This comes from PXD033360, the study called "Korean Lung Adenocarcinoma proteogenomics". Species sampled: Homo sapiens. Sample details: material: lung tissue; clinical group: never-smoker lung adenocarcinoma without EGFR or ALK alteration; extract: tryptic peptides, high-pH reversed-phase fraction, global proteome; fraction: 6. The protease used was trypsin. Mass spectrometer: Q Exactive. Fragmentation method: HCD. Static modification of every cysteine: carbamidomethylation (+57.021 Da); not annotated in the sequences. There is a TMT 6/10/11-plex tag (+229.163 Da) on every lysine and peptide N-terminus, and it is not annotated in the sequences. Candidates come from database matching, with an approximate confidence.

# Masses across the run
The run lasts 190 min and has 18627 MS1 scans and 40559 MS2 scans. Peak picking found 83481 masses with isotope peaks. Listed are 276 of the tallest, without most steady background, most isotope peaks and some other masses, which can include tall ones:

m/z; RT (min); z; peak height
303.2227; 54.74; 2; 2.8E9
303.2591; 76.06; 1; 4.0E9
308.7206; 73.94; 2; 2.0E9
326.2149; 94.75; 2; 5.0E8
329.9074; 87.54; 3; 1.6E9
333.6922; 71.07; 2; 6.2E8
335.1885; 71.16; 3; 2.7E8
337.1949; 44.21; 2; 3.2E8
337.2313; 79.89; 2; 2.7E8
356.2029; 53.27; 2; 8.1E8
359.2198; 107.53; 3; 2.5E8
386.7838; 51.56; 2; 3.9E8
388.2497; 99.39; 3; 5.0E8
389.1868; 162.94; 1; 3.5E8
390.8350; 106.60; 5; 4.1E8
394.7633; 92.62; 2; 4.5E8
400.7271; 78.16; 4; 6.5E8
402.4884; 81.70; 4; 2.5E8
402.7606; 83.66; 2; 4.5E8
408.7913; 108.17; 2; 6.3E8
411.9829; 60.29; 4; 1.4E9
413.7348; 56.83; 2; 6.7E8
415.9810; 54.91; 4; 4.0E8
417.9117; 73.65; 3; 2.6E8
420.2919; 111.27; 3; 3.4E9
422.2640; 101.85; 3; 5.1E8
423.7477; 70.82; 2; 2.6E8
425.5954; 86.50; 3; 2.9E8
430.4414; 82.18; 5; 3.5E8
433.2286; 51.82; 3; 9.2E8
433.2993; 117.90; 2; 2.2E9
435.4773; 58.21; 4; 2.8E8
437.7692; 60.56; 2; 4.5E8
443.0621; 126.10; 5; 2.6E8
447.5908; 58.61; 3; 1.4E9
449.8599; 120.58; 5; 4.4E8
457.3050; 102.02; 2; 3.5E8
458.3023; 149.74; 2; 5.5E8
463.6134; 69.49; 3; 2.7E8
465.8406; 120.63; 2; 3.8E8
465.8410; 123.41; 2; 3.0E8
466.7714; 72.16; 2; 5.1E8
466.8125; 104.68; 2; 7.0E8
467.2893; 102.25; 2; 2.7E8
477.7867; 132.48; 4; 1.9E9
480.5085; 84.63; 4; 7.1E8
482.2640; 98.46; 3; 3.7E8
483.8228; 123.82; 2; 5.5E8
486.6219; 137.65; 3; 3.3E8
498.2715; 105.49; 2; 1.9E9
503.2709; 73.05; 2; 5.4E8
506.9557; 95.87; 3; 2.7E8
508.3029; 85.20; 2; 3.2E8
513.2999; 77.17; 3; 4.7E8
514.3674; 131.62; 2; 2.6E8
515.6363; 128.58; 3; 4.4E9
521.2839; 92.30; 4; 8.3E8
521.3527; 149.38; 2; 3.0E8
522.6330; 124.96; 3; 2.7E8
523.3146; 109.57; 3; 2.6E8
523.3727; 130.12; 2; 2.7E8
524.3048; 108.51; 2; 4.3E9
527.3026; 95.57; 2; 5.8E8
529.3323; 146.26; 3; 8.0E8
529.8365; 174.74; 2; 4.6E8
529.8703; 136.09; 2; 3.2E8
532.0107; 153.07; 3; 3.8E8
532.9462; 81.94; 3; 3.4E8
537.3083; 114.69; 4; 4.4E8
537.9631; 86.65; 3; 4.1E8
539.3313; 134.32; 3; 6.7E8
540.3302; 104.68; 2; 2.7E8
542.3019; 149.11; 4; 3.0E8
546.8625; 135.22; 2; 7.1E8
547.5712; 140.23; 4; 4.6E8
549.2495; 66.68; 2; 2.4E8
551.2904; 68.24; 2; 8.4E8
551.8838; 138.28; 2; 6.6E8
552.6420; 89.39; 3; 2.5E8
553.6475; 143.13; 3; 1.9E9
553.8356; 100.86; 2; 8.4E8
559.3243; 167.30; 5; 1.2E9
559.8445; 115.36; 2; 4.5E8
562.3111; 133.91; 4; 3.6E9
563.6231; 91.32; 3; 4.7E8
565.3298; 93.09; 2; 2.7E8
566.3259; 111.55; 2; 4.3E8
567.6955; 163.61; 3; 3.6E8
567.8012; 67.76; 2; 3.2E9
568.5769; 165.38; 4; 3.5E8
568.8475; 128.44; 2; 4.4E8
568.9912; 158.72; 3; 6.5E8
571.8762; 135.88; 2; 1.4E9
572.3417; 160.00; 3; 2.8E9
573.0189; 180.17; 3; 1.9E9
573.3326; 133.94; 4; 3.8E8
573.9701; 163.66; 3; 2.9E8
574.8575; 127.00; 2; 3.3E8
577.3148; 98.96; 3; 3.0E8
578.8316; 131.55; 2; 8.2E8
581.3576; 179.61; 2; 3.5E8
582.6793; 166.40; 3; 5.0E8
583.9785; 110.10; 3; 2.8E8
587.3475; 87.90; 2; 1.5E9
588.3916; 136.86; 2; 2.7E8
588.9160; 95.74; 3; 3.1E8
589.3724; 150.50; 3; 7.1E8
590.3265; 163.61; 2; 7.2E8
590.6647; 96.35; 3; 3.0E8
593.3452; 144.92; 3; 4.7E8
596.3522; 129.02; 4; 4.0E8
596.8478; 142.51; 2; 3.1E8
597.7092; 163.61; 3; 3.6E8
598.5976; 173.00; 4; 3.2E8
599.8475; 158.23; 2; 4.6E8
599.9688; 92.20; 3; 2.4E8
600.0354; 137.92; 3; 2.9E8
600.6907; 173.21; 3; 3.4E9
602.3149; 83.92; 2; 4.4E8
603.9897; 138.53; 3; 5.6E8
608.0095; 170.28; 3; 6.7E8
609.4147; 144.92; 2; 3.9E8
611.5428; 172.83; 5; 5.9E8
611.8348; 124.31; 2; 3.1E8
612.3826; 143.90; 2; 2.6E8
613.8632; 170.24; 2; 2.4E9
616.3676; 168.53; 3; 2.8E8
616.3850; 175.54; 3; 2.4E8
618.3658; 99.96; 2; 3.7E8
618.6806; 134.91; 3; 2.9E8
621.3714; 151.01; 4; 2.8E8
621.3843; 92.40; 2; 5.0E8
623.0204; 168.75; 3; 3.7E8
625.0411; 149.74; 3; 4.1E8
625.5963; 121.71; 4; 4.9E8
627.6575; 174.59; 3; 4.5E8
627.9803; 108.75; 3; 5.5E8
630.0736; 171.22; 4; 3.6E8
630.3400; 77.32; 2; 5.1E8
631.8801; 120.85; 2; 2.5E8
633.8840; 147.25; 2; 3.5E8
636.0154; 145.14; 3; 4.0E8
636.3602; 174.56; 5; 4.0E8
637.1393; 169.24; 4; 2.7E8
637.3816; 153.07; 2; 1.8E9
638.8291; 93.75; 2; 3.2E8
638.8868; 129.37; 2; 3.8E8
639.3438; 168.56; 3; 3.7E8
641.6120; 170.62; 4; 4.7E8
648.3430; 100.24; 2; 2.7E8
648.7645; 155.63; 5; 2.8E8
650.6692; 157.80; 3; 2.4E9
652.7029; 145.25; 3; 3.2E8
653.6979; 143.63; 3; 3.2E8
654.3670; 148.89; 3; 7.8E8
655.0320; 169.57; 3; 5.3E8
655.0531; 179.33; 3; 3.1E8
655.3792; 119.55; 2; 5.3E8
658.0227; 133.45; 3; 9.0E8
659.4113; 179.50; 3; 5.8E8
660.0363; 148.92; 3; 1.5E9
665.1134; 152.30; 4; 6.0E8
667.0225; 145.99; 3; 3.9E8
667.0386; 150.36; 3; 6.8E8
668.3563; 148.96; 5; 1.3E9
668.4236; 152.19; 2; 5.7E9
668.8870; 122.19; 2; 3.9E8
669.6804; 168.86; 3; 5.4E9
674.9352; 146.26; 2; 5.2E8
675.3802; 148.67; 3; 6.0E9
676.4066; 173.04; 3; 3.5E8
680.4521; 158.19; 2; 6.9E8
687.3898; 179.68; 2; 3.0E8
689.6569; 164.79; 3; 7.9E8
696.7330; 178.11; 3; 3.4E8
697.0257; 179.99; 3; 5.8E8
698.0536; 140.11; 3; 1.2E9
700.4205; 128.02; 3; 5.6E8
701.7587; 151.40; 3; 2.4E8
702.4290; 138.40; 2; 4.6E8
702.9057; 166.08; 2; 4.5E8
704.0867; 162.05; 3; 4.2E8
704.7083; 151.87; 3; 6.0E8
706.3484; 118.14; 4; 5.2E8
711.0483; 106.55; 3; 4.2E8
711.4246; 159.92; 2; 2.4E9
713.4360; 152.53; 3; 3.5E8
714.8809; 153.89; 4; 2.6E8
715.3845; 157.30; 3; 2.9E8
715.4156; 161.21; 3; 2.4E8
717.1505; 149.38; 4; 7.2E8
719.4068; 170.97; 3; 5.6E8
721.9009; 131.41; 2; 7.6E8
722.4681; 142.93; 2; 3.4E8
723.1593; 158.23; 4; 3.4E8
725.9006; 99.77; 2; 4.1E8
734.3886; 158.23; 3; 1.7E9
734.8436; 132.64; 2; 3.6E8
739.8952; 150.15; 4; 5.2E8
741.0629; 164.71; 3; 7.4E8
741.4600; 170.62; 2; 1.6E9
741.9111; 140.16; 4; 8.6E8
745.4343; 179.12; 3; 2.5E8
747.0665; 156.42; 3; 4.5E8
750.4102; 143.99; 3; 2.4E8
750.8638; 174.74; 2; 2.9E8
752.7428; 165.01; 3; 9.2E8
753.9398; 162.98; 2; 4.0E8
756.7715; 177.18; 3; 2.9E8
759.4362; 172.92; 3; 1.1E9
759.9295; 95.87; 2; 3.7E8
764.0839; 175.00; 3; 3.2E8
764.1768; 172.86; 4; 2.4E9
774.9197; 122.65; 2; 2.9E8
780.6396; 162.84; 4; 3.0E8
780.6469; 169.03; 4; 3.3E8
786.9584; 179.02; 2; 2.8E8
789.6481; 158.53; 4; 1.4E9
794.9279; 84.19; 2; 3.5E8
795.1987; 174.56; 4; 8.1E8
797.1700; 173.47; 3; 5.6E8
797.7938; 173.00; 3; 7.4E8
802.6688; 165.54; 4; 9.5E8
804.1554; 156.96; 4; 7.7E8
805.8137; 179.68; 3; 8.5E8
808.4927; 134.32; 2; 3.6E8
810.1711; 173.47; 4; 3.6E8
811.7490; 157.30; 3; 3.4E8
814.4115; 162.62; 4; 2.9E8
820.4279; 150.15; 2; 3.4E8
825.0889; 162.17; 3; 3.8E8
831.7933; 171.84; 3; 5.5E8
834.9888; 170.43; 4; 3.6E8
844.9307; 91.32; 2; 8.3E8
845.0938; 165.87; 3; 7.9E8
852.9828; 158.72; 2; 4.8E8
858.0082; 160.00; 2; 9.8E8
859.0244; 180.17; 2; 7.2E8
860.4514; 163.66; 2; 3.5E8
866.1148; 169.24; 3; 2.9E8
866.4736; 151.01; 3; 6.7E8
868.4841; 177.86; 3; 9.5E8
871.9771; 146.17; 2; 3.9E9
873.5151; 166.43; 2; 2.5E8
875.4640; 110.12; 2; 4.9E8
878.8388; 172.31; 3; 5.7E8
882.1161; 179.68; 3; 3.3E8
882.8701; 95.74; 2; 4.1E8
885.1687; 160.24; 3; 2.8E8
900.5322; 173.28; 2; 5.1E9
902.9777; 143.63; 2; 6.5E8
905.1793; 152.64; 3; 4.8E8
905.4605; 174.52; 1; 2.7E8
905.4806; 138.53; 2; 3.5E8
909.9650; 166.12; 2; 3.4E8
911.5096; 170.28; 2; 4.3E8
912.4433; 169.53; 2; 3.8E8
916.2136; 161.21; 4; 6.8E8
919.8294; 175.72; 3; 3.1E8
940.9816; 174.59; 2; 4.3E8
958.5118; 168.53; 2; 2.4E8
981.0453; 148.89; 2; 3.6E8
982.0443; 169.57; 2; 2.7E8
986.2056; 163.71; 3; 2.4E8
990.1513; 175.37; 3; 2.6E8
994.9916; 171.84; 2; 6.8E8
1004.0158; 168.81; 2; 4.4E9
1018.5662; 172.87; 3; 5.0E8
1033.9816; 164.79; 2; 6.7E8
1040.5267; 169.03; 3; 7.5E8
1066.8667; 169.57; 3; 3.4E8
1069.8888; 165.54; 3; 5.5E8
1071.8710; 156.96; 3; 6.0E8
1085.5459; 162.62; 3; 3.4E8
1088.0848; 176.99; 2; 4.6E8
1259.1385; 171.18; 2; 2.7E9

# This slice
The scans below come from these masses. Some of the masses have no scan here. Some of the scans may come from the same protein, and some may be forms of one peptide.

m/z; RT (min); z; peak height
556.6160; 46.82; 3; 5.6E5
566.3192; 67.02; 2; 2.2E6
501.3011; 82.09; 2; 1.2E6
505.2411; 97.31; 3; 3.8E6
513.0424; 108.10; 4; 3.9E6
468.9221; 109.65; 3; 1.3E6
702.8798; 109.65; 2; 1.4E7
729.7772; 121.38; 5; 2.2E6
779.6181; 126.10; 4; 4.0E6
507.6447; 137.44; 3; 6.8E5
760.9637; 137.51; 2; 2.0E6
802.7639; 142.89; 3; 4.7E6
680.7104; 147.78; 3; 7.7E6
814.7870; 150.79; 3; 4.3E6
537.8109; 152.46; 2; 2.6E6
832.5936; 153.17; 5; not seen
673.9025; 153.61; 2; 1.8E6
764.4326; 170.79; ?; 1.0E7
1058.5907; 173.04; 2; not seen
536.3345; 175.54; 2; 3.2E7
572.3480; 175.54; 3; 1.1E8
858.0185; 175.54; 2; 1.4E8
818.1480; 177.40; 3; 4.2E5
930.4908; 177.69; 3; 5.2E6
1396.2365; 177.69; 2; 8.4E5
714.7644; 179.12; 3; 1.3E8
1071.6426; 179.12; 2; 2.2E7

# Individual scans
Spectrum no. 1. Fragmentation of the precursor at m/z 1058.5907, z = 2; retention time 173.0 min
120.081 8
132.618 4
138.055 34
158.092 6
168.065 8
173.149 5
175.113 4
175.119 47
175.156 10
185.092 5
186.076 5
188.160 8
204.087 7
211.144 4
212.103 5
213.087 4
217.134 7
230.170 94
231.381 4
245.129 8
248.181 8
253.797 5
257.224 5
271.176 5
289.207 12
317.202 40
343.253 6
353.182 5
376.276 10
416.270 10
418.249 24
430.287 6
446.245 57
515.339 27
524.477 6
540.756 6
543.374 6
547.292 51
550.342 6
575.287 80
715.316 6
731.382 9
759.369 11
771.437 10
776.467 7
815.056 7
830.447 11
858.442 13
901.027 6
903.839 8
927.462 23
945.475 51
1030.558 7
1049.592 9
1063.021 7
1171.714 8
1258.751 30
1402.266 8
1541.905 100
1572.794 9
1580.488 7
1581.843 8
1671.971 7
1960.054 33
Fragment assignments:
175.119 → y1
1171.714 → y10
1258.751 → y11
1541.905 → y14
317.202 → b1
446.245 → b2
575.287 → b3
759.369 → b5
858.442 → b6
945.475 → b7
158.092 → y1-NH3
271.176 → y2-NH3
927.462 → b7-H2O
289.207 → a1
418.249 → a2
547.292 → a3
731.382 → a5
830.447 → a6
1049.592 → prec-H2O++
185.092 → int PS
211.144 → int IP
217.134 → int PF-CO
245.129 → int PF
120.081 → F immonium
230.170 → tag ion
First choice: SEEPSVSIPFLQTALLR
Confidence: likely, 65%
Next best: something unlisted - unlikely, 35%
From: Centrosomal protein of 170 kDa (CEP170, Q5SW79), if the peptide is right

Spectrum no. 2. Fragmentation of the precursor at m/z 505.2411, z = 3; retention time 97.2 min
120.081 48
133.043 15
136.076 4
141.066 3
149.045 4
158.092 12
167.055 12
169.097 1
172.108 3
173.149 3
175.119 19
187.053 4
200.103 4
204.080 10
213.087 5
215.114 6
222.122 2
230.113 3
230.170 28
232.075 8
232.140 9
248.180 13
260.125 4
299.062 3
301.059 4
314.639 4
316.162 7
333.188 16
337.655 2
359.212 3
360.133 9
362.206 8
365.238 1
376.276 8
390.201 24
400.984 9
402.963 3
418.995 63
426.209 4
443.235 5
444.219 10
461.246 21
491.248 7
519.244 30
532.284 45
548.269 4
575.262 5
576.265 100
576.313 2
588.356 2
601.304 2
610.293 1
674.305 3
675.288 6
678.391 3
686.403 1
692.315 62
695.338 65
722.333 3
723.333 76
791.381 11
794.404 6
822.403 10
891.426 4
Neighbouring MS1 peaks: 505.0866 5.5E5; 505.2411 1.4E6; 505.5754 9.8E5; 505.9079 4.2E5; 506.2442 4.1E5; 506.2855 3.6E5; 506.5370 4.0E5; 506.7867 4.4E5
Fragment assignments:
175.119 → y1
232.140 → y2
333.188 → y3
461.246 → y4
532.284 → y5
692.315 → y6
791.381 → y7
390.201 → b1
519.244 → b2
576.265 → b3
723.333 → b4
822.403 → b5
158.092 → y1-NH3
215.114 → y2-NH3
316.162 → y3-NH3
443.235 → y4-H2O
444.219 → y4-NH3
222.122 → y4-H2O++
674.305 → y6-H2O
675.288 → y6-NH3
337.655 → y6-H2O++
362.206 → a1
491.248 → a2
548.269 → a3
695.338 → a4
794.404 → a5
172.108 → int AQ-CO
200.103 → int AQ
204.080 → int CA-CO
230.113 → int QT
232.075 → int CA
360.133 → int CAQ
120.081 → F immonium
133.043 → C(cam) immonium
230.170 → tag ion
First choice: CEGFVCAQTGR
Confidence: confident, 99%
From: Complement component C8 beta chain (C8B, P07358)

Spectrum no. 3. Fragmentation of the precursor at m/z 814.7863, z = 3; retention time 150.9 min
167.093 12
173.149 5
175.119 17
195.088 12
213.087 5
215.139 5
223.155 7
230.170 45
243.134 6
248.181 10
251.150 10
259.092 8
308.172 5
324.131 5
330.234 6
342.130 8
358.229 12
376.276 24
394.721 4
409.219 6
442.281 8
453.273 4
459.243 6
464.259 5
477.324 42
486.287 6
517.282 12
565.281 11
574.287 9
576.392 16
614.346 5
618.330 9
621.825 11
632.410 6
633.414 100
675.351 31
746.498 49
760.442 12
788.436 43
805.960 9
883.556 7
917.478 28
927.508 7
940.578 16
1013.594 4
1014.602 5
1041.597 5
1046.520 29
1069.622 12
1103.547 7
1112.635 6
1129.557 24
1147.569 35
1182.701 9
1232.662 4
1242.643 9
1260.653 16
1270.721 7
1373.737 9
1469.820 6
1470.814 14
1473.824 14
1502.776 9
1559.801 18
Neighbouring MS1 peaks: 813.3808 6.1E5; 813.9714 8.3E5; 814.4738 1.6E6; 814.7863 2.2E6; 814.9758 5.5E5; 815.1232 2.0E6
Fragment assignments:
376.276 → y1
477.324 → y2
576.392 → y3
633.414 → y4
746.498 → y5
883.556 → y6
442.281 → y6++
940.578 → y7
1069.622 → y8
1182.701 → y9
517.282 → b3
618.330 → b4
675.351 → b5
788.436 → b6
917.478 → b7
1046.520 → b8
1147.569 → b9
1260.653 → b10
1373.737 → b11
1502.776 → b12
1559.801 → b13
1129.557 → b9-H2O
1242.643 → b10-H2O
760.442 → a6
1232.662 → a10
167.093 → int GH-CO
195.088 → int GH
215.139 → int TI
223.155 → int HL-CO
243.134 → int IE
251.150 → int HL
259.092 → int EE
308.172 → int GHL
324.131 → int EGH
230.170 → tag ion
First choice: TGETGIEETILEGHLGVTK
Confidence: confident, 99%
From: Ubiquitin carboxyl-terminal hydrolase 9X (USP9X, Q93008)

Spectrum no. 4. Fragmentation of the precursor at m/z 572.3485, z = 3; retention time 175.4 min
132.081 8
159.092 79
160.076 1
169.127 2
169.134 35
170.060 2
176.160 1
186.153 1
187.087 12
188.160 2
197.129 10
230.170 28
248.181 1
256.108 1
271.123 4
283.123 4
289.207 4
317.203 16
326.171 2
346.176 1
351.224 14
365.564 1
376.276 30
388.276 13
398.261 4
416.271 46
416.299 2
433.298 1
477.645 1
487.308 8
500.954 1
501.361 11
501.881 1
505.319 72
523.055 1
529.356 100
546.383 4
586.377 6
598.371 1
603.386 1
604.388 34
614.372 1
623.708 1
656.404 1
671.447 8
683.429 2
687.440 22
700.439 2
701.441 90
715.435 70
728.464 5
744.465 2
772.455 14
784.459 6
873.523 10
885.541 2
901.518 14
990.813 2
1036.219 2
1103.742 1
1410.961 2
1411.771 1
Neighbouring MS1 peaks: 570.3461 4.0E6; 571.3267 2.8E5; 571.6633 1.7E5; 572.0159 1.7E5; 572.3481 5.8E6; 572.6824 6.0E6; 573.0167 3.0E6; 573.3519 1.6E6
Fragment assignments:
376.276 → y1
505.319 → y2
604.388 → y3
701.441 → y4
351.224 → y4++
317.203 → b1
416.271 → b2
529.356 → b3
715.435 → b4
901.518 → b5
487.308 → y2-H2O
586.377 → y3-H2O
683.429 → y4-H2O
398.261 → b2-H2O
289.207 → a1
388.276 → a2
501.361 → a3
687.440 → a4
873.523 → a5
169.134 → int PV-CO
197.129 → int PV
326.171 → int PVE
159.092 → W immonium
230.170 → tag ion
First choice: SVLWWLPVEK
Confidence: confident, 99%
From: Inactive C-alpha-formylglycine-generating enzyme 2 (SUMF2, Q8NBJ7)

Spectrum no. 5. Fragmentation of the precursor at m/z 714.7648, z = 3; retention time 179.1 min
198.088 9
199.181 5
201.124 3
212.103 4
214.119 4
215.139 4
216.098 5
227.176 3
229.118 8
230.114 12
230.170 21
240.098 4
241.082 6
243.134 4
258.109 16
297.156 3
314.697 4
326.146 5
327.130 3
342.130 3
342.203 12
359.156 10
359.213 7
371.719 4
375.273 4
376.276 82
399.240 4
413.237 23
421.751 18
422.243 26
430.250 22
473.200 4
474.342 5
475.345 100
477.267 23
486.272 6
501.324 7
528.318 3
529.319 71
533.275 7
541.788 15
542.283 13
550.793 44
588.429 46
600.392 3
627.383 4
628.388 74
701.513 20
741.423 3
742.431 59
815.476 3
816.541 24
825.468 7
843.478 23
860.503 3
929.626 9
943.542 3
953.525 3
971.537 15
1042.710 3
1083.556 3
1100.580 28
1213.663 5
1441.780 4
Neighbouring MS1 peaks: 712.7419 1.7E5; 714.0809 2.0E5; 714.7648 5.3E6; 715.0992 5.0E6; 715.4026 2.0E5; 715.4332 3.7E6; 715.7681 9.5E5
Fragment assignments:
376.276 → y1
475.345 → y2
588.429 → y3
701.513 → y4
816.541 → y5
929.626 → y6
1042.710 → y7
359.213 → b1
430.250 → b2
529.319 → b3
628.388 → b4
742.431 → b5
843.478 → b6
971.537 → b7
1100.580 → b8
1213.663 → b9
1441.780 → b11
825.468 → b6-H2O
953.525 → b7-H2O
1083.556 → b8-NH3
501.324 → a3
600.392 → a4
943.542 → a7
198.088 → int NT-H2O
199.181 → int LL-CO
201.124 → int LD-CO
212.103 → int TQ-H2O
214.119 → int VN
215.139 → int EL-CO
216.098 → int NT
227.176 → int LL
229.118 → int LD
230.114 → int TQ
240.098 → int QE-H2O
243.134 → int EL
258.109 → int QE
342.203 → int LLD
359.156 → int TQE
473.200 → int NTQE
230.170 → tag ion
First choice: EAVVNTQELLDLLVK
Confidence: confident, 99%
From: Pre-mRNA-processing-splicing factor 8 (PRPF8, Q6P2Q9)

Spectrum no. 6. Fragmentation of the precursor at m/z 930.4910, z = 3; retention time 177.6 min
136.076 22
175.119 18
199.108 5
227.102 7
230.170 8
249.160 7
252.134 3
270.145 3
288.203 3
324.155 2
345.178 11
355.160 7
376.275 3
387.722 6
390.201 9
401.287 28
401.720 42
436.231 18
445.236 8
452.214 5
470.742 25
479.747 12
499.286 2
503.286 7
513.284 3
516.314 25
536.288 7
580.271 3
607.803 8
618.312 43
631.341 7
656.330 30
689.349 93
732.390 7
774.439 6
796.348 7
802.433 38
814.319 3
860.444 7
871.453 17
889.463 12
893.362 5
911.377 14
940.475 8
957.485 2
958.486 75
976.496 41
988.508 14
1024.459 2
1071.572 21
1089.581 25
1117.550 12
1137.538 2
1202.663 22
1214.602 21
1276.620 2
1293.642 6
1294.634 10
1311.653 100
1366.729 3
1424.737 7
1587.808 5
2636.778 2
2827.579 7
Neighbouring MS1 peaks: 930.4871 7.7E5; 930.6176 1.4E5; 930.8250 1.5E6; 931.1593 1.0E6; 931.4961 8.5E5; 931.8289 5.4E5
Fragment assignments:
175.119 → y1
288.203 → y2
401.287 → y3
516.314 → y4
631.341 → y5
732.390 → y6
860.444 → y7
988.508 → y8
1117.550 → y9
1214.602 → y10
607.803 → y10++
1311.653 → y11
656.330 → y11++
1424.737 → y12
1587.808 → y13
390.201 → b1
503.286 → b2
618.312 → b3
689.349 → b4
802.433 → b5
889.463 → b6
976.496 → b7
1089.581 → b8
1202.663 → b9
499.286 → y4-NH3
1293.642 → y11-H2O
1294.634 → y11-NH3
871.453 → b6-H2O
958.486 → b7-H2O
1071.572 → b8-H2O
774.439 → a5
199.108 → int PE-CO
227.102 → int PE
324.155 → int PPE
355.160 → int PEQ
452.214 → int PPEQ
580.271 → int PPEQQ
136.076 → Y immonium
230.170 → tag ion
First choice: CLDAISSLLYLPPEQQTDDLLR
Confidence: confident, 99%
From: 26S proteasome non-ATPase regulatory subunit 5 (PSMD5, Q16401)

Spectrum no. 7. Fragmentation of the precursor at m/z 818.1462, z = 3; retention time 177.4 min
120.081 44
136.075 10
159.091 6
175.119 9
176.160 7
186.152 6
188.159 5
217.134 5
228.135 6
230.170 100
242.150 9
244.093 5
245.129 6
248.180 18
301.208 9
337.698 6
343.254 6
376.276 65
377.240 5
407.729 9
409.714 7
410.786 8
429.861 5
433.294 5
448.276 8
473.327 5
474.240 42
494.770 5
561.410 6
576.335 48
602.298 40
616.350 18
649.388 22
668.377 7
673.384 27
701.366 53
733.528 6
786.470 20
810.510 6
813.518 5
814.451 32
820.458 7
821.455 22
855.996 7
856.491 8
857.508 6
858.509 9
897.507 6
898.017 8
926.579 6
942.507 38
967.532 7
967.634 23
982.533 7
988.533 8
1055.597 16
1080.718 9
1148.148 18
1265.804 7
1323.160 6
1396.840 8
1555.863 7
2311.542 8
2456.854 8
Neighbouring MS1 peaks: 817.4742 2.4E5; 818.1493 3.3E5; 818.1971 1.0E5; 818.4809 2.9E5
Fragment assignments:
376.276 → y1
733.528 → y2
410.786 → y3++
967.634 → y4
1080.718 → y5
1265.804 → y7
1396.840 → y8
474.240 → b2
602.298 → b3
701.366 → b4
814.451 → b5
942.507 → b6
1055.597 → b7
228.135 → int QV
242.150 → int IQ
244.093 → int DQ
120.081 → F immonium
230.170 → tag ion
First choice: EDQVIQLMNAIFSKK via the M+1 peak
Confidence: confident, 99%
From: Dolichyl-diphosphooligosaccharide--protein glycosyltransferase subunit 2 (RPN2, P04844)

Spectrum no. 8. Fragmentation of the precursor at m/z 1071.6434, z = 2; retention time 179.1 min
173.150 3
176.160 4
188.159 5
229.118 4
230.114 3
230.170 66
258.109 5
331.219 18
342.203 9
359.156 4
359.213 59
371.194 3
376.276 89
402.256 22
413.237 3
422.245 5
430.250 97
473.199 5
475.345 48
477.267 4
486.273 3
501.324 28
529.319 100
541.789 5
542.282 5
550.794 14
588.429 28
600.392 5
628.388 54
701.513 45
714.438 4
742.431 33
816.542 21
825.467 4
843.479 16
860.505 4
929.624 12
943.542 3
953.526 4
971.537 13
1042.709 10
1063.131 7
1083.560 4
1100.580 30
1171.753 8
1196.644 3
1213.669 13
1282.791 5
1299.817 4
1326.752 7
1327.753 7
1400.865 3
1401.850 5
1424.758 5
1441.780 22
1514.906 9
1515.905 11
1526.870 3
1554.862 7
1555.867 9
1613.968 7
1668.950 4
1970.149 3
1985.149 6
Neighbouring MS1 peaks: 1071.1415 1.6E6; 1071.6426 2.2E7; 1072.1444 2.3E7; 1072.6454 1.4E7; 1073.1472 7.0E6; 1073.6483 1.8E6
Same neutral mass as scan 5, in a different charge state and at about the same time. Recurring here: that scan's b11, y1, y2, y3, y4, y5, y6 and y7.
Fragment assignments:
376.276 → y1
475.345 → y2
588.429 → y3
701.513 → y4
816.542 → y5
929.624 → y6
1042.709 → y7
1171.753 → y8
1299.817 → y9
1400.865 → y10
1514.906 → y11
1613.968 → y12
359.213 → b1
430.250 → b2
529.319 → b3
628.388 → b4
742.431 → b5
843.479 → b6
971.537 → b7
1100.580 → b8
1213.669 → b9
1326.752 → b10
1441.780 → b11
1554.862 → b12
1282.791 → y9-NH3
825.467 → b6-H2O
953.526 → b7-H2O
1083.560 → b8-NH3
1196.644 → b9-NH3
1424.758 → b11-NH3
331.219 → a1
402.256 → a2
501.324 → a3
600.392 → a4
714.438 → a5
943.542 → a7
1526.870 → a12
1063.131 → prec-NH3++
229.118 → int LD
230.114 → int TQ
258.109 → int QE
342.203 → int LLD
359.156 → int TQE
371.194 → int QEL
473.199 → int NTQE
230.170 → tag ion
1327.753 → b10 iso1
1515.905 → y11 iso1
1555.867 → b12 iso1
First choice: EAVVNTQELLDLLVK
Confidence: confident, 99%
From: Pre-mRNA-processing-splicing factor 8 (PRPF8, Q6P2Q9)

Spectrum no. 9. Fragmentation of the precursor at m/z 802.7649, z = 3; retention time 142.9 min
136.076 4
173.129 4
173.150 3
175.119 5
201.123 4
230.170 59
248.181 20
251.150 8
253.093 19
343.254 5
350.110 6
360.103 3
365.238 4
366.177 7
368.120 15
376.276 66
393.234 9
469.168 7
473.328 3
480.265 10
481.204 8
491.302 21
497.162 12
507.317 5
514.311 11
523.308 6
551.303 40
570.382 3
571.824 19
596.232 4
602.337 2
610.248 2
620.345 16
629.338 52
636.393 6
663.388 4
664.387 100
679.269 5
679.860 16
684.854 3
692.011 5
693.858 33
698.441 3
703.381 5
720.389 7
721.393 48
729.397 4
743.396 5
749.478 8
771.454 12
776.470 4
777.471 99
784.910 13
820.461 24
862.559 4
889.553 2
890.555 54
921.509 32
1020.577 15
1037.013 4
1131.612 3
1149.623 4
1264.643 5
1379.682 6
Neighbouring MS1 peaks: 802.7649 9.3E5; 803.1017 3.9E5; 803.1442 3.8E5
Fragment assignments:
376.276 → y1
491.302 → y2
620.345 → y3
721.393 → y4
820.461 → y5
921.509 → y6
1020.577 → y7
1149.623 → y8
1264.643 → y9
1379.682 → y10
393.234 → b1
480.265 → b2
551.303 → b3
664.387 → b4
777.471 → b5
890.555 → b6
514.311 → b7++
571.824 → b8++
629.338 → b9++
693.858 → b10++
743.396 → b11++
602.337 → y3-H2O
703.381 → y4-H2O
1131.612 → y8-H2O
684.854 → b10-H2O++
784.910 → b12-H2O++
365.238 → a1
523.308 → a3
636.393 → a4
749.478 → a5
862.559 → a6
173.129 → int VT-CO
201.123 → int VT
251.150 → int LH
253.093 → int HD
360.103 → int DDE
366.177 → int LHD
368.120 → int HDD
481.204 → int LHDD
497.162 → int HDDE
136.076 → Y immonium
230.170 → tag ion
First choice: YSALILHDDEVTVTEDK
Confidence: confident, 99%
From: Large ribosomal subunit protein P1 (RPLP1, P05386)

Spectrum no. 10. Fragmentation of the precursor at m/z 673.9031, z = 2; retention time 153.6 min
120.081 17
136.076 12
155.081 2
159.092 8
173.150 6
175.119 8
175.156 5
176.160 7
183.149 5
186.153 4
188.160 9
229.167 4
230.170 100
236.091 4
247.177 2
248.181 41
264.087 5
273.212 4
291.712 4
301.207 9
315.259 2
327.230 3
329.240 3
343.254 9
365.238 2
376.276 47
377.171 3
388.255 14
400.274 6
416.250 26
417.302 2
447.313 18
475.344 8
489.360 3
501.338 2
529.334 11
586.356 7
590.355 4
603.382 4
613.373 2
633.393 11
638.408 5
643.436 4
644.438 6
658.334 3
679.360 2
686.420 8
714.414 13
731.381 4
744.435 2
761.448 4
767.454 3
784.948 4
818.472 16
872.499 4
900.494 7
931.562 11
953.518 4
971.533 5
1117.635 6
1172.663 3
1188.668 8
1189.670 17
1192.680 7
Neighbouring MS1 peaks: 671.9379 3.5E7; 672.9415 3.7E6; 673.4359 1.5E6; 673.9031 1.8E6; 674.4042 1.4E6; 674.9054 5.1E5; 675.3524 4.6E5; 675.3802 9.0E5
Fragment assignments:
376.276 → y1
447.313 → y2
633.393 → y3
761.448 → y4
818.472 → y5
931.562 → y6
416.250 → b1
529.334 → b2
586.356 → b3
714.414 → b4
900.494 → b5
971.533 → b6
953.518 → b6-H2O
388.255 → a1
501.338 → a2
686.420 → a4
872.499 → a5
159.092 → W immonium
230.170 → tag ion
First choice: WLGQWAK
Confidence: confident, 99%
From: Actin filament-associated protein 1-like 2 (AFAP1L2, Q8N4X5)

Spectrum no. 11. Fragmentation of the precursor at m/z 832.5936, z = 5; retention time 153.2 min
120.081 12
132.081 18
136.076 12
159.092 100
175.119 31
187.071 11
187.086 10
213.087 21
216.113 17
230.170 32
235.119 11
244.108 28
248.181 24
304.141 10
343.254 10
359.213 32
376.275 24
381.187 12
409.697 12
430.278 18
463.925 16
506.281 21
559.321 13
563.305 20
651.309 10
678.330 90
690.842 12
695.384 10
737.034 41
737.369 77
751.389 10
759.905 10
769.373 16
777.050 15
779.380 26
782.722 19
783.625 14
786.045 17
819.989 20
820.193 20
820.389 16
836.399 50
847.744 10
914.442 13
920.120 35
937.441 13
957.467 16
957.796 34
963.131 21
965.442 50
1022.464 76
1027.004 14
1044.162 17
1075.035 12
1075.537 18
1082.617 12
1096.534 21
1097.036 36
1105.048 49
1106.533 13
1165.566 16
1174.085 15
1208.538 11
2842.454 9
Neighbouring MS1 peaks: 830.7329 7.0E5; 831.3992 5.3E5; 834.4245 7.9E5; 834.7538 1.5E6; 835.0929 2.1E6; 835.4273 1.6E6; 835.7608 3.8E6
Fragment assignments:
175.119 → y1
430.278 → y4
559.321 → y5
695.384 → y11++
463.925 → y11+++
759.905 → y12++
1105.048 → y18++
737.034 → y18+++
782.722 → y19+++
359.213 → b1
506.281 → b2
563.305 → b3
678.330 → b4
779.380 → b5
836.399 → b6
965.442 → b7
1022.464 → b8
1208.538 → b9
751.389 → y12-NH3++
1096.534 → y18-NH3++
937.441 → a7
187.071 → int GE
216.113 → int GW-CO
235.119 → int HP
244.108 → int GW
120.081 → F immonium
136.076 → Y immonium
159.092 → W immonium
230.170 → tag ion
737.369 → y18+++ iso1
1097.036 → y18-NH3++ iso1
First choice: EFGDTGEGWETVEM(+15.99)HPAYTEEELRRFEEELAAR
Confidence: confident, 99%
From: Nucleobindin-1 (NUCB1, Q02818)

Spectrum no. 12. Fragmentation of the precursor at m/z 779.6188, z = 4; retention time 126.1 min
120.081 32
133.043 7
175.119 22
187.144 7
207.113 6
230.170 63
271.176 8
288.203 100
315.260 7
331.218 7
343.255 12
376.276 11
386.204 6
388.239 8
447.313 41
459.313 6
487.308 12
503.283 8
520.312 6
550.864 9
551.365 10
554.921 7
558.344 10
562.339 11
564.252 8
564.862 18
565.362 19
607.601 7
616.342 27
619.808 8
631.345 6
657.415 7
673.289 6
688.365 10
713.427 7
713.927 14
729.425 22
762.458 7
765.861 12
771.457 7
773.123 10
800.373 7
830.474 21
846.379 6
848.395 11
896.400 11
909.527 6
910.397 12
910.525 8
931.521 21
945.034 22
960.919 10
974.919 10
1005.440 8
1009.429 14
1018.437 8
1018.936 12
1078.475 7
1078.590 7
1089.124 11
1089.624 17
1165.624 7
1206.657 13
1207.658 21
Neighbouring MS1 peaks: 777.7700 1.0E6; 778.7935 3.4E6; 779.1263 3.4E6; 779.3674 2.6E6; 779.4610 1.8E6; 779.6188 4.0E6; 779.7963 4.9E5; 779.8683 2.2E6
Fragment assignments:
175.119 → y1
288.203 → y2
616.342 → y5
729.425 → y6
830.474 → y7
931.521 → y8
1078.590 → y9
1165.624 → y10
343.255 → b1
503.283 → b2
631.345 → b3
688.365 → b4
848.395 → b5
619.808 → b8++
765.861 → b10++
564.252 → b11+++
910.397 → b12++
974.919 → b13++
1018.437 → b14++
271.176 → y2-NH3
386.204 → y3-NH3
1009.429 → b14-H2O++
315.260 → a1
120.081 → F immonium
133.043 → C(cam) immonium
230.170 → tag ion
1018.936 → b14++ iso1
First choice: ICQGCPHRYECEESFTTLNVDIR via the M+2 peak
Confidence: confident, 99%
From: Ubiquitin carboxyl-terminal hydrolase 9X (USP9X, Q93008) (or a close relative)

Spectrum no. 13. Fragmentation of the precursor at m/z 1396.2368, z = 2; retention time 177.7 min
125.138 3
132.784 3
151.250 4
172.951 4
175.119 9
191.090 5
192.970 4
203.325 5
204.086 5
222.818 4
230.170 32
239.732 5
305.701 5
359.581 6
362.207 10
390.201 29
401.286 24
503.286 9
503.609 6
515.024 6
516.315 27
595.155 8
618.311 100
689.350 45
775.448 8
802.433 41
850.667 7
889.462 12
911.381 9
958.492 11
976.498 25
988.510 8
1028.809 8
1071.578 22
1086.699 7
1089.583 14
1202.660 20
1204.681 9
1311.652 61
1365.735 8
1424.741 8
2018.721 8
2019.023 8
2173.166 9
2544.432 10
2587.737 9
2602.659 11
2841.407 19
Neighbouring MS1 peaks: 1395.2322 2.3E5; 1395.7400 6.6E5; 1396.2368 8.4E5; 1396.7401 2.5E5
Fragment assignments:
175.119 → y1
401.286 → y3
516.315 → y4
988.510 → y8
1311.652 → y11
1424.741 → y12
390.201 → b1
503.286 → b2
618.311 → b3
689.350 → b4
802.433 → b5
889.462 → b6
976.498 → b7
1089.583 → b8
1202.660 → b9
1365.735 → b10
958.492 → b7-H2O
1071.578 → b8-H2O
362.207 → a1
230.170 → tag ion
First choice: CLDAISSLLYLPPEQQTDDLLR via the M+2 peak
Confidence: confident, 99%
From: 26S proteasome non-ATPase regulatory subunit 5 (PSMD5, Q16401)

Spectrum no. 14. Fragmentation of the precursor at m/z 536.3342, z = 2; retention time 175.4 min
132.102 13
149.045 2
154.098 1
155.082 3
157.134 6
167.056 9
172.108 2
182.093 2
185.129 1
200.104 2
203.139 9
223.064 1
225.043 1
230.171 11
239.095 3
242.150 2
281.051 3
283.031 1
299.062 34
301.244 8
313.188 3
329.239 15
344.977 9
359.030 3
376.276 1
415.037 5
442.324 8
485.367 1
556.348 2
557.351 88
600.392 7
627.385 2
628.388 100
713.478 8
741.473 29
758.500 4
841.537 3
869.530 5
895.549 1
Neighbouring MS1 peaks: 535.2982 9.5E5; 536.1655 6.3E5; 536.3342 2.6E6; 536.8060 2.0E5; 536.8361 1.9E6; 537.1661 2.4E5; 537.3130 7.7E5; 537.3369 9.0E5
Fragment assignments:
132.102 → y1
203.139 → y2
329.239 → b1
442.324 → b2
557.351 → b3
628.388 → b4
741.473 → b5
869.530 → b6
185.129 → y2-H2O
313.188 → y3-H2O
301.244 → a1
600.392 → a4
713.478 → a5
841.537 → a6
172.108 → int QA-CO
200.104 → int QA
242.150 → int LQ
230.171 → tag ion
First choice: VLDALQAI
Confidence: confident, 99%
From: Carbonic anhydrase 1 (CA1, P00915)

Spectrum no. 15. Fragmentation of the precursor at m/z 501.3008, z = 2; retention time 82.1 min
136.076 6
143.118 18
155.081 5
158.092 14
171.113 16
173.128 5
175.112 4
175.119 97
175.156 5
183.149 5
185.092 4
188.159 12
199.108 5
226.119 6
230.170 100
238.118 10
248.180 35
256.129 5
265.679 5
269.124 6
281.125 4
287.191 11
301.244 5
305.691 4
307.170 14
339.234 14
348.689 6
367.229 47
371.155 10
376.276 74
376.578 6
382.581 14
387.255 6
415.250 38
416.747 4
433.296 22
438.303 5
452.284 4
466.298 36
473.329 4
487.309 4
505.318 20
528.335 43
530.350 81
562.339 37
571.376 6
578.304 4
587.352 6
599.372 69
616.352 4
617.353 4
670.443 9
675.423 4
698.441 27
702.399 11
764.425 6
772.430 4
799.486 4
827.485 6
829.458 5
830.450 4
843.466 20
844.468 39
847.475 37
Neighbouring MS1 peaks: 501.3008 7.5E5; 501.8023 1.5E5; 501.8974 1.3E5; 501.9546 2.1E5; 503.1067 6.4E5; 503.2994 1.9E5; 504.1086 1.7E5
Fragment assignments:
175.119 → y1
587.352 → y5
287.191 → b1
415.250 → b2
528.335 → b3
599.372 → b4
698.441 → b5
827.485 → b6
158.092 → y1-NH3
387.255 → a2
571.376 → a4
670.443 → a5
799.486 → a6
230.170 → tag ion
First choice: GQLAVER
Confidence: confident, 98%
From: Serine/threonine-protein kinase Nek1 (NEK1, Q96PY6)

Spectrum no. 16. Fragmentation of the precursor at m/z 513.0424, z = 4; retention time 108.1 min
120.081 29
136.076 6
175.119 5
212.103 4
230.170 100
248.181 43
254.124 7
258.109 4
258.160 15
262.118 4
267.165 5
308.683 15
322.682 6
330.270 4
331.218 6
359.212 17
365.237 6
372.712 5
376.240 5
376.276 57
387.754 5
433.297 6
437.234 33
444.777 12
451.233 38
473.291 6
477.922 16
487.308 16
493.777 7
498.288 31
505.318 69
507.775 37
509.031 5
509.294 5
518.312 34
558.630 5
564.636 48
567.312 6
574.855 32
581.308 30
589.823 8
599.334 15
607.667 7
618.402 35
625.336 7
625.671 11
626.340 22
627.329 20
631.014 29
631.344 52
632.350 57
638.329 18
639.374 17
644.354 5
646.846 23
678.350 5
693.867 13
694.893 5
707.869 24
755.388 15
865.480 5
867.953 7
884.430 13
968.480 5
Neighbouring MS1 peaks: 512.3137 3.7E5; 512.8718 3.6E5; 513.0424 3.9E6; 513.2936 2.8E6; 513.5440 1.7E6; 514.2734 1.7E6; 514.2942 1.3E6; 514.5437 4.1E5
Fragment assignments:
376.276 → y1
505.318 → y2
618.402 → y3
387.754 → y4++
444.777 → y5++
518.312 → y6++
574.855 → y7++
639.374 → y8++
359.212 → b1
258.160 → b2++
644.354 → b3
322.682 → b3++
451.233 → b5++
507.775 → b6++
581.308 → b7++
638.329 → b8++
477.922 → b9+++
558.630 → b11+++
487.308 → y2-H2O
694.893 → y9-NH3++
498.288 → b2-NH3
626.340 → b3-H2O
627.329 → b3-NH3
755.388 → b4-NH3
884.430 → b5-NH3
707.869 → b9-NH3++
331.218 → a1
258.109 → int EQ
262.118 → int FN
120.081 → F immonium
230.170 → tag ion
First choice: EREQELFNRIEK
Confidence: confident, 99%
From: RNA polymerase-associated protein RTF1 homolog (RTF1, Q92541)

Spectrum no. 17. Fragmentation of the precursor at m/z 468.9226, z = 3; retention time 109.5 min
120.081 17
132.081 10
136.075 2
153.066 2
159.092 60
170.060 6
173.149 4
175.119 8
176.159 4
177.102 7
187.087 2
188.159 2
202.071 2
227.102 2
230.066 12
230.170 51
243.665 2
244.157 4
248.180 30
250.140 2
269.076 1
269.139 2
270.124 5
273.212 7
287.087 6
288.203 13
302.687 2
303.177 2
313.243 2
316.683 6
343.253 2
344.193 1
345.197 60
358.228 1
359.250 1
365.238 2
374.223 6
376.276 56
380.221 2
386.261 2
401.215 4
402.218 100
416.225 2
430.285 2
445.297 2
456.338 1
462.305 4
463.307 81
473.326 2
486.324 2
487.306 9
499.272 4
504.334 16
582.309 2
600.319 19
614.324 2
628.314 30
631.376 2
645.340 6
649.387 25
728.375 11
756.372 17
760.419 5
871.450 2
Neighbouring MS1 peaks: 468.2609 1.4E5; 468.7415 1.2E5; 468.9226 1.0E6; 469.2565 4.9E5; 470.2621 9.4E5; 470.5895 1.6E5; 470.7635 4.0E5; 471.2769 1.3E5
Fragment assignments:
376.276 → y1
463.307 → y2
649.387 → y3
345.197 → b1
402.218 → b2
499.272 → b3
628.314 → b4
756.372 → b5
359.250 → y1-NH3
445.297 → y2-H2O
631.376 → y3-H2O
316.683 → y3-NH3++
760.419 → y4-NH3
380.221 → y4-H2O++
374.223 → a2
600.319 → a4
728.375 → a5
227.102 → int PE
159.092 → W immonium
230.170 → tag ion
First choice: N(+0.98)GPEQWSK
Confidence: confident, 99%
From: Carbonic anhydrase 1 (CA1, P00915)

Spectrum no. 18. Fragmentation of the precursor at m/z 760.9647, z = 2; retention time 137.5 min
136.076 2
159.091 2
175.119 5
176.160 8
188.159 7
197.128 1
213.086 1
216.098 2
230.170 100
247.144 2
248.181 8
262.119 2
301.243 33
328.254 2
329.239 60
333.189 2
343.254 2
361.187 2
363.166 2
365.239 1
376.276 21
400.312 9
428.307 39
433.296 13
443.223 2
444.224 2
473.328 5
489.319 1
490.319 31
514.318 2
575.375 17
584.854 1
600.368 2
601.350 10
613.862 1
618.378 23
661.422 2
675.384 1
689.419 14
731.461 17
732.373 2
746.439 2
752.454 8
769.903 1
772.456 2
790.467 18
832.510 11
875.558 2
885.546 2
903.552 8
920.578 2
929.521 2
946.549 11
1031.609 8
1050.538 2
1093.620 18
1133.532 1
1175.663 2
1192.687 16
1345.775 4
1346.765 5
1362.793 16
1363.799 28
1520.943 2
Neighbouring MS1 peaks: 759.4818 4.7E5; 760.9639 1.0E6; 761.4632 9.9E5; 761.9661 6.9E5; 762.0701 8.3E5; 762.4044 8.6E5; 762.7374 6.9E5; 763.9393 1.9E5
Fragment assignments:
376.276 → y1
433.296 → y2
490.319 → y3
618.378 → y4
731.461 → y5
832.510 → y6
946.549 → y7
1093.620 → y8
1192.687 → y9
329.239 → b1
428.307 → b2
575.375 → b3
689.419 → b4
790.467 → b5
903.552 → b6
1031.609 → b7
600.368 → y4-H2O
601.350 → y4-NH3
929.521 → y7-NH3
1175.663 → y9-NH3
772.456 → b5-H2O
885.546 → b6-H2O
301.243 → a1
400.312 → a2
661.422 → a4
875.558 → a6
752.454 → prec-NH3++
216.098 → int NT
247.144 → int VF
262.119 → int FN
361.187 → int VFN
363.166 → int FNT
230.170 → tag ion
First choice: VVFNTLQGGK
Confidence: confident, 99%
From: Galectin-4 (LGALS4, P56470)

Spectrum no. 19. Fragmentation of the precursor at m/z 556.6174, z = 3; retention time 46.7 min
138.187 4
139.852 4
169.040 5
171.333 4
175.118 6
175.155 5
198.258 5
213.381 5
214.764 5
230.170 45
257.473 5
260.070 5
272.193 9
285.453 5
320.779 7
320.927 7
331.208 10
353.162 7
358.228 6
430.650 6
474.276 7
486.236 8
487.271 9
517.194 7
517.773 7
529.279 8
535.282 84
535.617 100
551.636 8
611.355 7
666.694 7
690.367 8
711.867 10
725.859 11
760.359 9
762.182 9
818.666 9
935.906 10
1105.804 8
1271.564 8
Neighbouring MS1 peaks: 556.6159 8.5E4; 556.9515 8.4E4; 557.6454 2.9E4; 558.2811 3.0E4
Fragment assignments: no ion series assigned
First choice: unknown

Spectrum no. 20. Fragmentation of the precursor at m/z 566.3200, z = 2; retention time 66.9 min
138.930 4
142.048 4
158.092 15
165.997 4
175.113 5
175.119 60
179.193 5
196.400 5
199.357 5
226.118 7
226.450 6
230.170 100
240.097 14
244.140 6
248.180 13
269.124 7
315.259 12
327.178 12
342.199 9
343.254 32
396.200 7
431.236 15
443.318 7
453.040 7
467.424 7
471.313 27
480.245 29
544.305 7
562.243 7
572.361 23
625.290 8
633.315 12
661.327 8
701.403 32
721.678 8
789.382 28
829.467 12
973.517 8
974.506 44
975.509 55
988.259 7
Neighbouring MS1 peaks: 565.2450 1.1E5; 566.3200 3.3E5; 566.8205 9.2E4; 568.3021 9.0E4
Fragment assignments:
175.119 → y1
431.236 → y3
661.327 → y5
789.382 → y6
343.254 → b1
471.313 → b2
572.361 → b3
701.403 → b4
829.467 → b5
158.092 → y1-NH3
315.259 → a1
443.318 → a2
230.170 → tag ion
First choice: IQTEQQR
Confidence: confident, 99%
From: Actin filament-associated protein 1-like 2 (AFAP1L2, Q8N4X5)

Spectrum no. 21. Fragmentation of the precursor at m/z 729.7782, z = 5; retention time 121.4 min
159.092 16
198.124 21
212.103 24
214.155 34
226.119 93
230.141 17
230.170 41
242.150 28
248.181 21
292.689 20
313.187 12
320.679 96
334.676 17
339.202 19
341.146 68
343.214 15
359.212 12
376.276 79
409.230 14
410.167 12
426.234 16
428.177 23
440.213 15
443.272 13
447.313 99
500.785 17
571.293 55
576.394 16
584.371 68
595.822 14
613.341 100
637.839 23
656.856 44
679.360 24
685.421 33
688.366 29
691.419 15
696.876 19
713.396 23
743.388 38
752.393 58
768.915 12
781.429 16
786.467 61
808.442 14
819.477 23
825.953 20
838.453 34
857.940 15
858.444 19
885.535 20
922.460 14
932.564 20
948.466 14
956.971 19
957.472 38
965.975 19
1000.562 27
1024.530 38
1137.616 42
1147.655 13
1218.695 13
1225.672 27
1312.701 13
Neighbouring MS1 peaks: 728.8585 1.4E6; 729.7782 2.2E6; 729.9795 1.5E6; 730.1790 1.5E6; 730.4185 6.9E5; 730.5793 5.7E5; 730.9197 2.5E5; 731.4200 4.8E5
Fragment assignments:
376.276 → y1
447.313 → y2
584.371 → y3
292.689 → y3++
685.421 → y4
343.214 → y4++
786.467 → y5
885.535 → y6
443.272 → y6++
1000.562 → y7
500.785 → y7++
1225.672 → y9
613.341 → y9++
409.230 → y9+++
1312.701 → y10
656.856 → y10++
713.396 → y11++
825.953 → y13++
359.212 → b1
768.915 → y12-NH3++
571.293 → b3-CH4SO
781.429 → b5-CH4SO
838.453 → b6-CH4SO
1024.530 → b7-CH4SO
1137.616 → b8-CH4SO
339.202 → int PQL
341.146 → int PNE
426.234 → int SPQL
428.177 → int PNES
440.213 → int PQDV
159.092 → W immonium
230.170 → tag ion
First choice: EM(+15.99)EPLGWIHTQPNESPQLSPQDVTTHAK
Confidence: probable, 90%
From: Pre-mRNA-processing-splicing factor 8 (PRPF8, Q6P2Q9)

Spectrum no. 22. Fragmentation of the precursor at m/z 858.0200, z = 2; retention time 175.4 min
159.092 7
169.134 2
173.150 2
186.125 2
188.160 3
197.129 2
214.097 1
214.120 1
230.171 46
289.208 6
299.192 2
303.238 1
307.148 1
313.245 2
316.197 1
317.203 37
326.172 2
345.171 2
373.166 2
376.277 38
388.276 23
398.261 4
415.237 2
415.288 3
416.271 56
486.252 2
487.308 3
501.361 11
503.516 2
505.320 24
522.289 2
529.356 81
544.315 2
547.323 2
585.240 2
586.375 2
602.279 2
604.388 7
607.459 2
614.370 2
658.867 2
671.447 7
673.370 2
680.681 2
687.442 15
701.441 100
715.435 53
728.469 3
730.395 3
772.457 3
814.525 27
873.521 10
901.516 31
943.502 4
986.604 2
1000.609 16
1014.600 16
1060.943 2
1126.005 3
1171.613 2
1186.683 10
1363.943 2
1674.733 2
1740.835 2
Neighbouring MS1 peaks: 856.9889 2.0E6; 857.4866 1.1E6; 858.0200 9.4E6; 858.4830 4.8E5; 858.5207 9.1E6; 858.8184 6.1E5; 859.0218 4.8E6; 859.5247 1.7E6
The same neutral mass as scan 4, in a different charge state and at about the same time. The peaks in common include that scan's b2, b3, b4, b5, y1, y2, y3 and y4.
Fragment assignments:
376.277 → y1
505.320 → y2
604.388 → y3
701.441 → y4
814.525 → y5
1000.609 → y6
1186.683 → y7
317.203 → b1
416.271 → b2
529.356 → b3
715.435 → b4
901.516 → b5
1014.600 → b6
487.308 → y2-H2O
586.375 → y3-H2O
398.261 → b2-H2O
289.208 → a1
388.276 → a2
501.361 → a3
687.442 → a4
873.521 → a5
986.604 → a6
169.134 → int PV-CO
197.129 → int PV
326.172 → int PVE
345.171 → int WW-CO
373.166 → int WW
486.252 → int LWW
159.092 → W immonium
230.171 → tag ion
First choice: SVLWWLPVEK
Confidence: confident, 99%
From: Inactive C-alpha-formylglycine-generating enzyme 2 (SUMF2, Q8NBJ7)

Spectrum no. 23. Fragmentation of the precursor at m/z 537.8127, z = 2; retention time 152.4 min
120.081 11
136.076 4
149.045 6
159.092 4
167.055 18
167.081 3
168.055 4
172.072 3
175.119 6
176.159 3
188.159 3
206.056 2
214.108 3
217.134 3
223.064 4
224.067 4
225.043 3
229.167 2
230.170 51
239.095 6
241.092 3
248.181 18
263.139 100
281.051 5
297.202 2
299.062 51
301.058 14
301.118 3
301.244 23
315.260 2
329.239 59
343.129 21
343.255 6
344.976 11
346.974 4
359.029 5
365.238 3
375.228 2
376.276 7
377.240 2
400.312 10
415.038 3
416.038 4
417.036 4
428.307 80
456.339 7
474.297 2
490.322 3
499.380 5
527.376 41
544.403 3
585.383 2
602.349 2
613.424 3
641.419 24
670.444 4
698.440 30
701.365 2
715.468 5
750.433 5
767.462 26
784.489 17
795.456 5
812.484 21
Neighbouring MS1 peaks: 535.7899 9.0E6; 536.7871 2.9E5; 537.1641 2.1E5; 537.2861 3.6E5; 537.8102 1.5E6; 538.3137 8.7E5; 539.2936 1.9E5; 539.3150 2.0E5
Fragment assignments:
263.139 → y2
329.239 → b1
428.307 → b2
527.376 → b3
641.419 → b4
698.440 → b5
812.484 → b6
795.456 → b6-NH3
301.244 → a1
400.312 → a2
499.380 → a3
613.424 → a4
670.444 → a5
784.489 → a6
172.072 → int NG
120.081 → F immonium
230.170 → tag ion
First choice: VVVNGNPF
Confidence: confident, 98%
From: Galectin-4 (LGALS4, P56470)

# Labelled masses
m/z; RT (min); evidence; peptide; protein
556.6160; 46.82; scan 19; unknown; -
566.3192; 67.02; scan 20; IQTEQQR; AFAP1L2
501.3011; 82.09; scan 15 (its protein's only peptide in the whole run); GQLAVER; NEK1 (rests on one peptide)
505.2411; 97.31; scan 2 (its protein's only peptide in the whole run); CEGFVCAQTGR; C8B (rests on one peptide)
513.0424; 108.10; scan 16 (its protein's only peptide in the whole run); EREQELFNRIEK; RTF1 (rests on one peptide)
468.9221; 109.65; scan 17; N(+0.98)GPEQWSK; CA1
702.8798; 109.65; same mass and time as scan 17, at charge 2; N(+0.98)GPEQWSK; CA1
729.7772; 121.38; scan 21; EM(+15.99)EPLGWIHTQPNESPQLSPQDVTTHAK; PRPF8
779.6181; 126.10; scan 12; ICQGCPHRYECEESFTTLNVDIR via the M+2 peak; USP9X (or a close relative)
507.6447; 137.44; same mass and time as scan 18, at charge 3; VVFNTLQGGK; LGALS4
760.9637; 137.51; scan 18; VVFNTLQGGK; LGALS4
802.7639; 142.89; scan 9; YSALILHDDEVTVTEDK; RPLP1
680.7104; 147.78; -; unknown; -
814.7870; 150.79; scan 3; TGETGIEETILEGHLGVTK; USP9X
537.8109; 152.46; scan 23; VVVNGNPF; LGALS4
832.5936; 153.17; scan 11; EFGDTGEGWETVEM(+15.99)HPAYTEEELRRFEEELAAR; NUCB1
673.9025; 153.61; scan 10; WLGQWAK; AFAP1L2
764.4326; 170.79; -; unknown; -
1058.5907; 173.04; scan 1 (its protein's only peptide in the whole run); SEEPSVSIPFLQTALLR (uncertain); CEP170, if the peptide is right (rests on one peptide)
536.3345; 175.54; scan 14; VLDALQAI; CA1
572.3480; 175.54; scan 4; SVLWWLPVEK; SUMF2
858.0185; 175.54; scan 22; SVLWWLPVEK; SUMF2
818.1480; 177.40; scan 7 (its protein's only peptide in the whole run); EDQVIQLMNAIFSKK via the M+1 peak; RPN2 (rests on one peptide)
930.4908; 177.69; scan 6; CLDAISSLLYLPPEQQTDDLLR; PSMD5
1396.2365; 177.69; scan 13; CLDAISSLLYLPPEQQTDDLLR via the M+2 peak; PSMD5
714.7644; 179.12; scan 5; EAVVNTQELLDLLVK; PRPF8
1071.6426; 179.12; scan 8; EAVVNTQELLDLLVK; PRPF8

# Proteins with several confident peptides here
- Scans 3 and 12: 2 peptides of Ubiquitin carboxyl-terminal hydrolase 9X (USP9X, Q93008). These scans cover residues 1417-1435 and 1723-1745 of its 2554 residues. 1 of the peptides could also come from a close relative.
- Scans 5, 8 and 21: 2 peptides of Pre-mRNA-processing-splicing factor 8 (PRPF8, Q6P2Q9). These scans cover residues 1276-1290 and 2171-2198 of its 2335 residues.
- Scans 10 and 20: 2 peptides of Actin filament-associated protein 1-like 2 (AFAP1L2, Q8N4X5). These scans cover residues 187-193 and 615-621 of its 818 residues.
- Scans 14 and 17: 2 peptides of Carbonic anhydrase 1 (CA1, P00915). These scans cover residues 12-19 and 161-168 of its 261 residues.
- Scans 18 and 23: 2 peptides of Galectin-4 (LGALS4, P56470). These scans cover residues 74-83 and 114-121 of its 323 residues.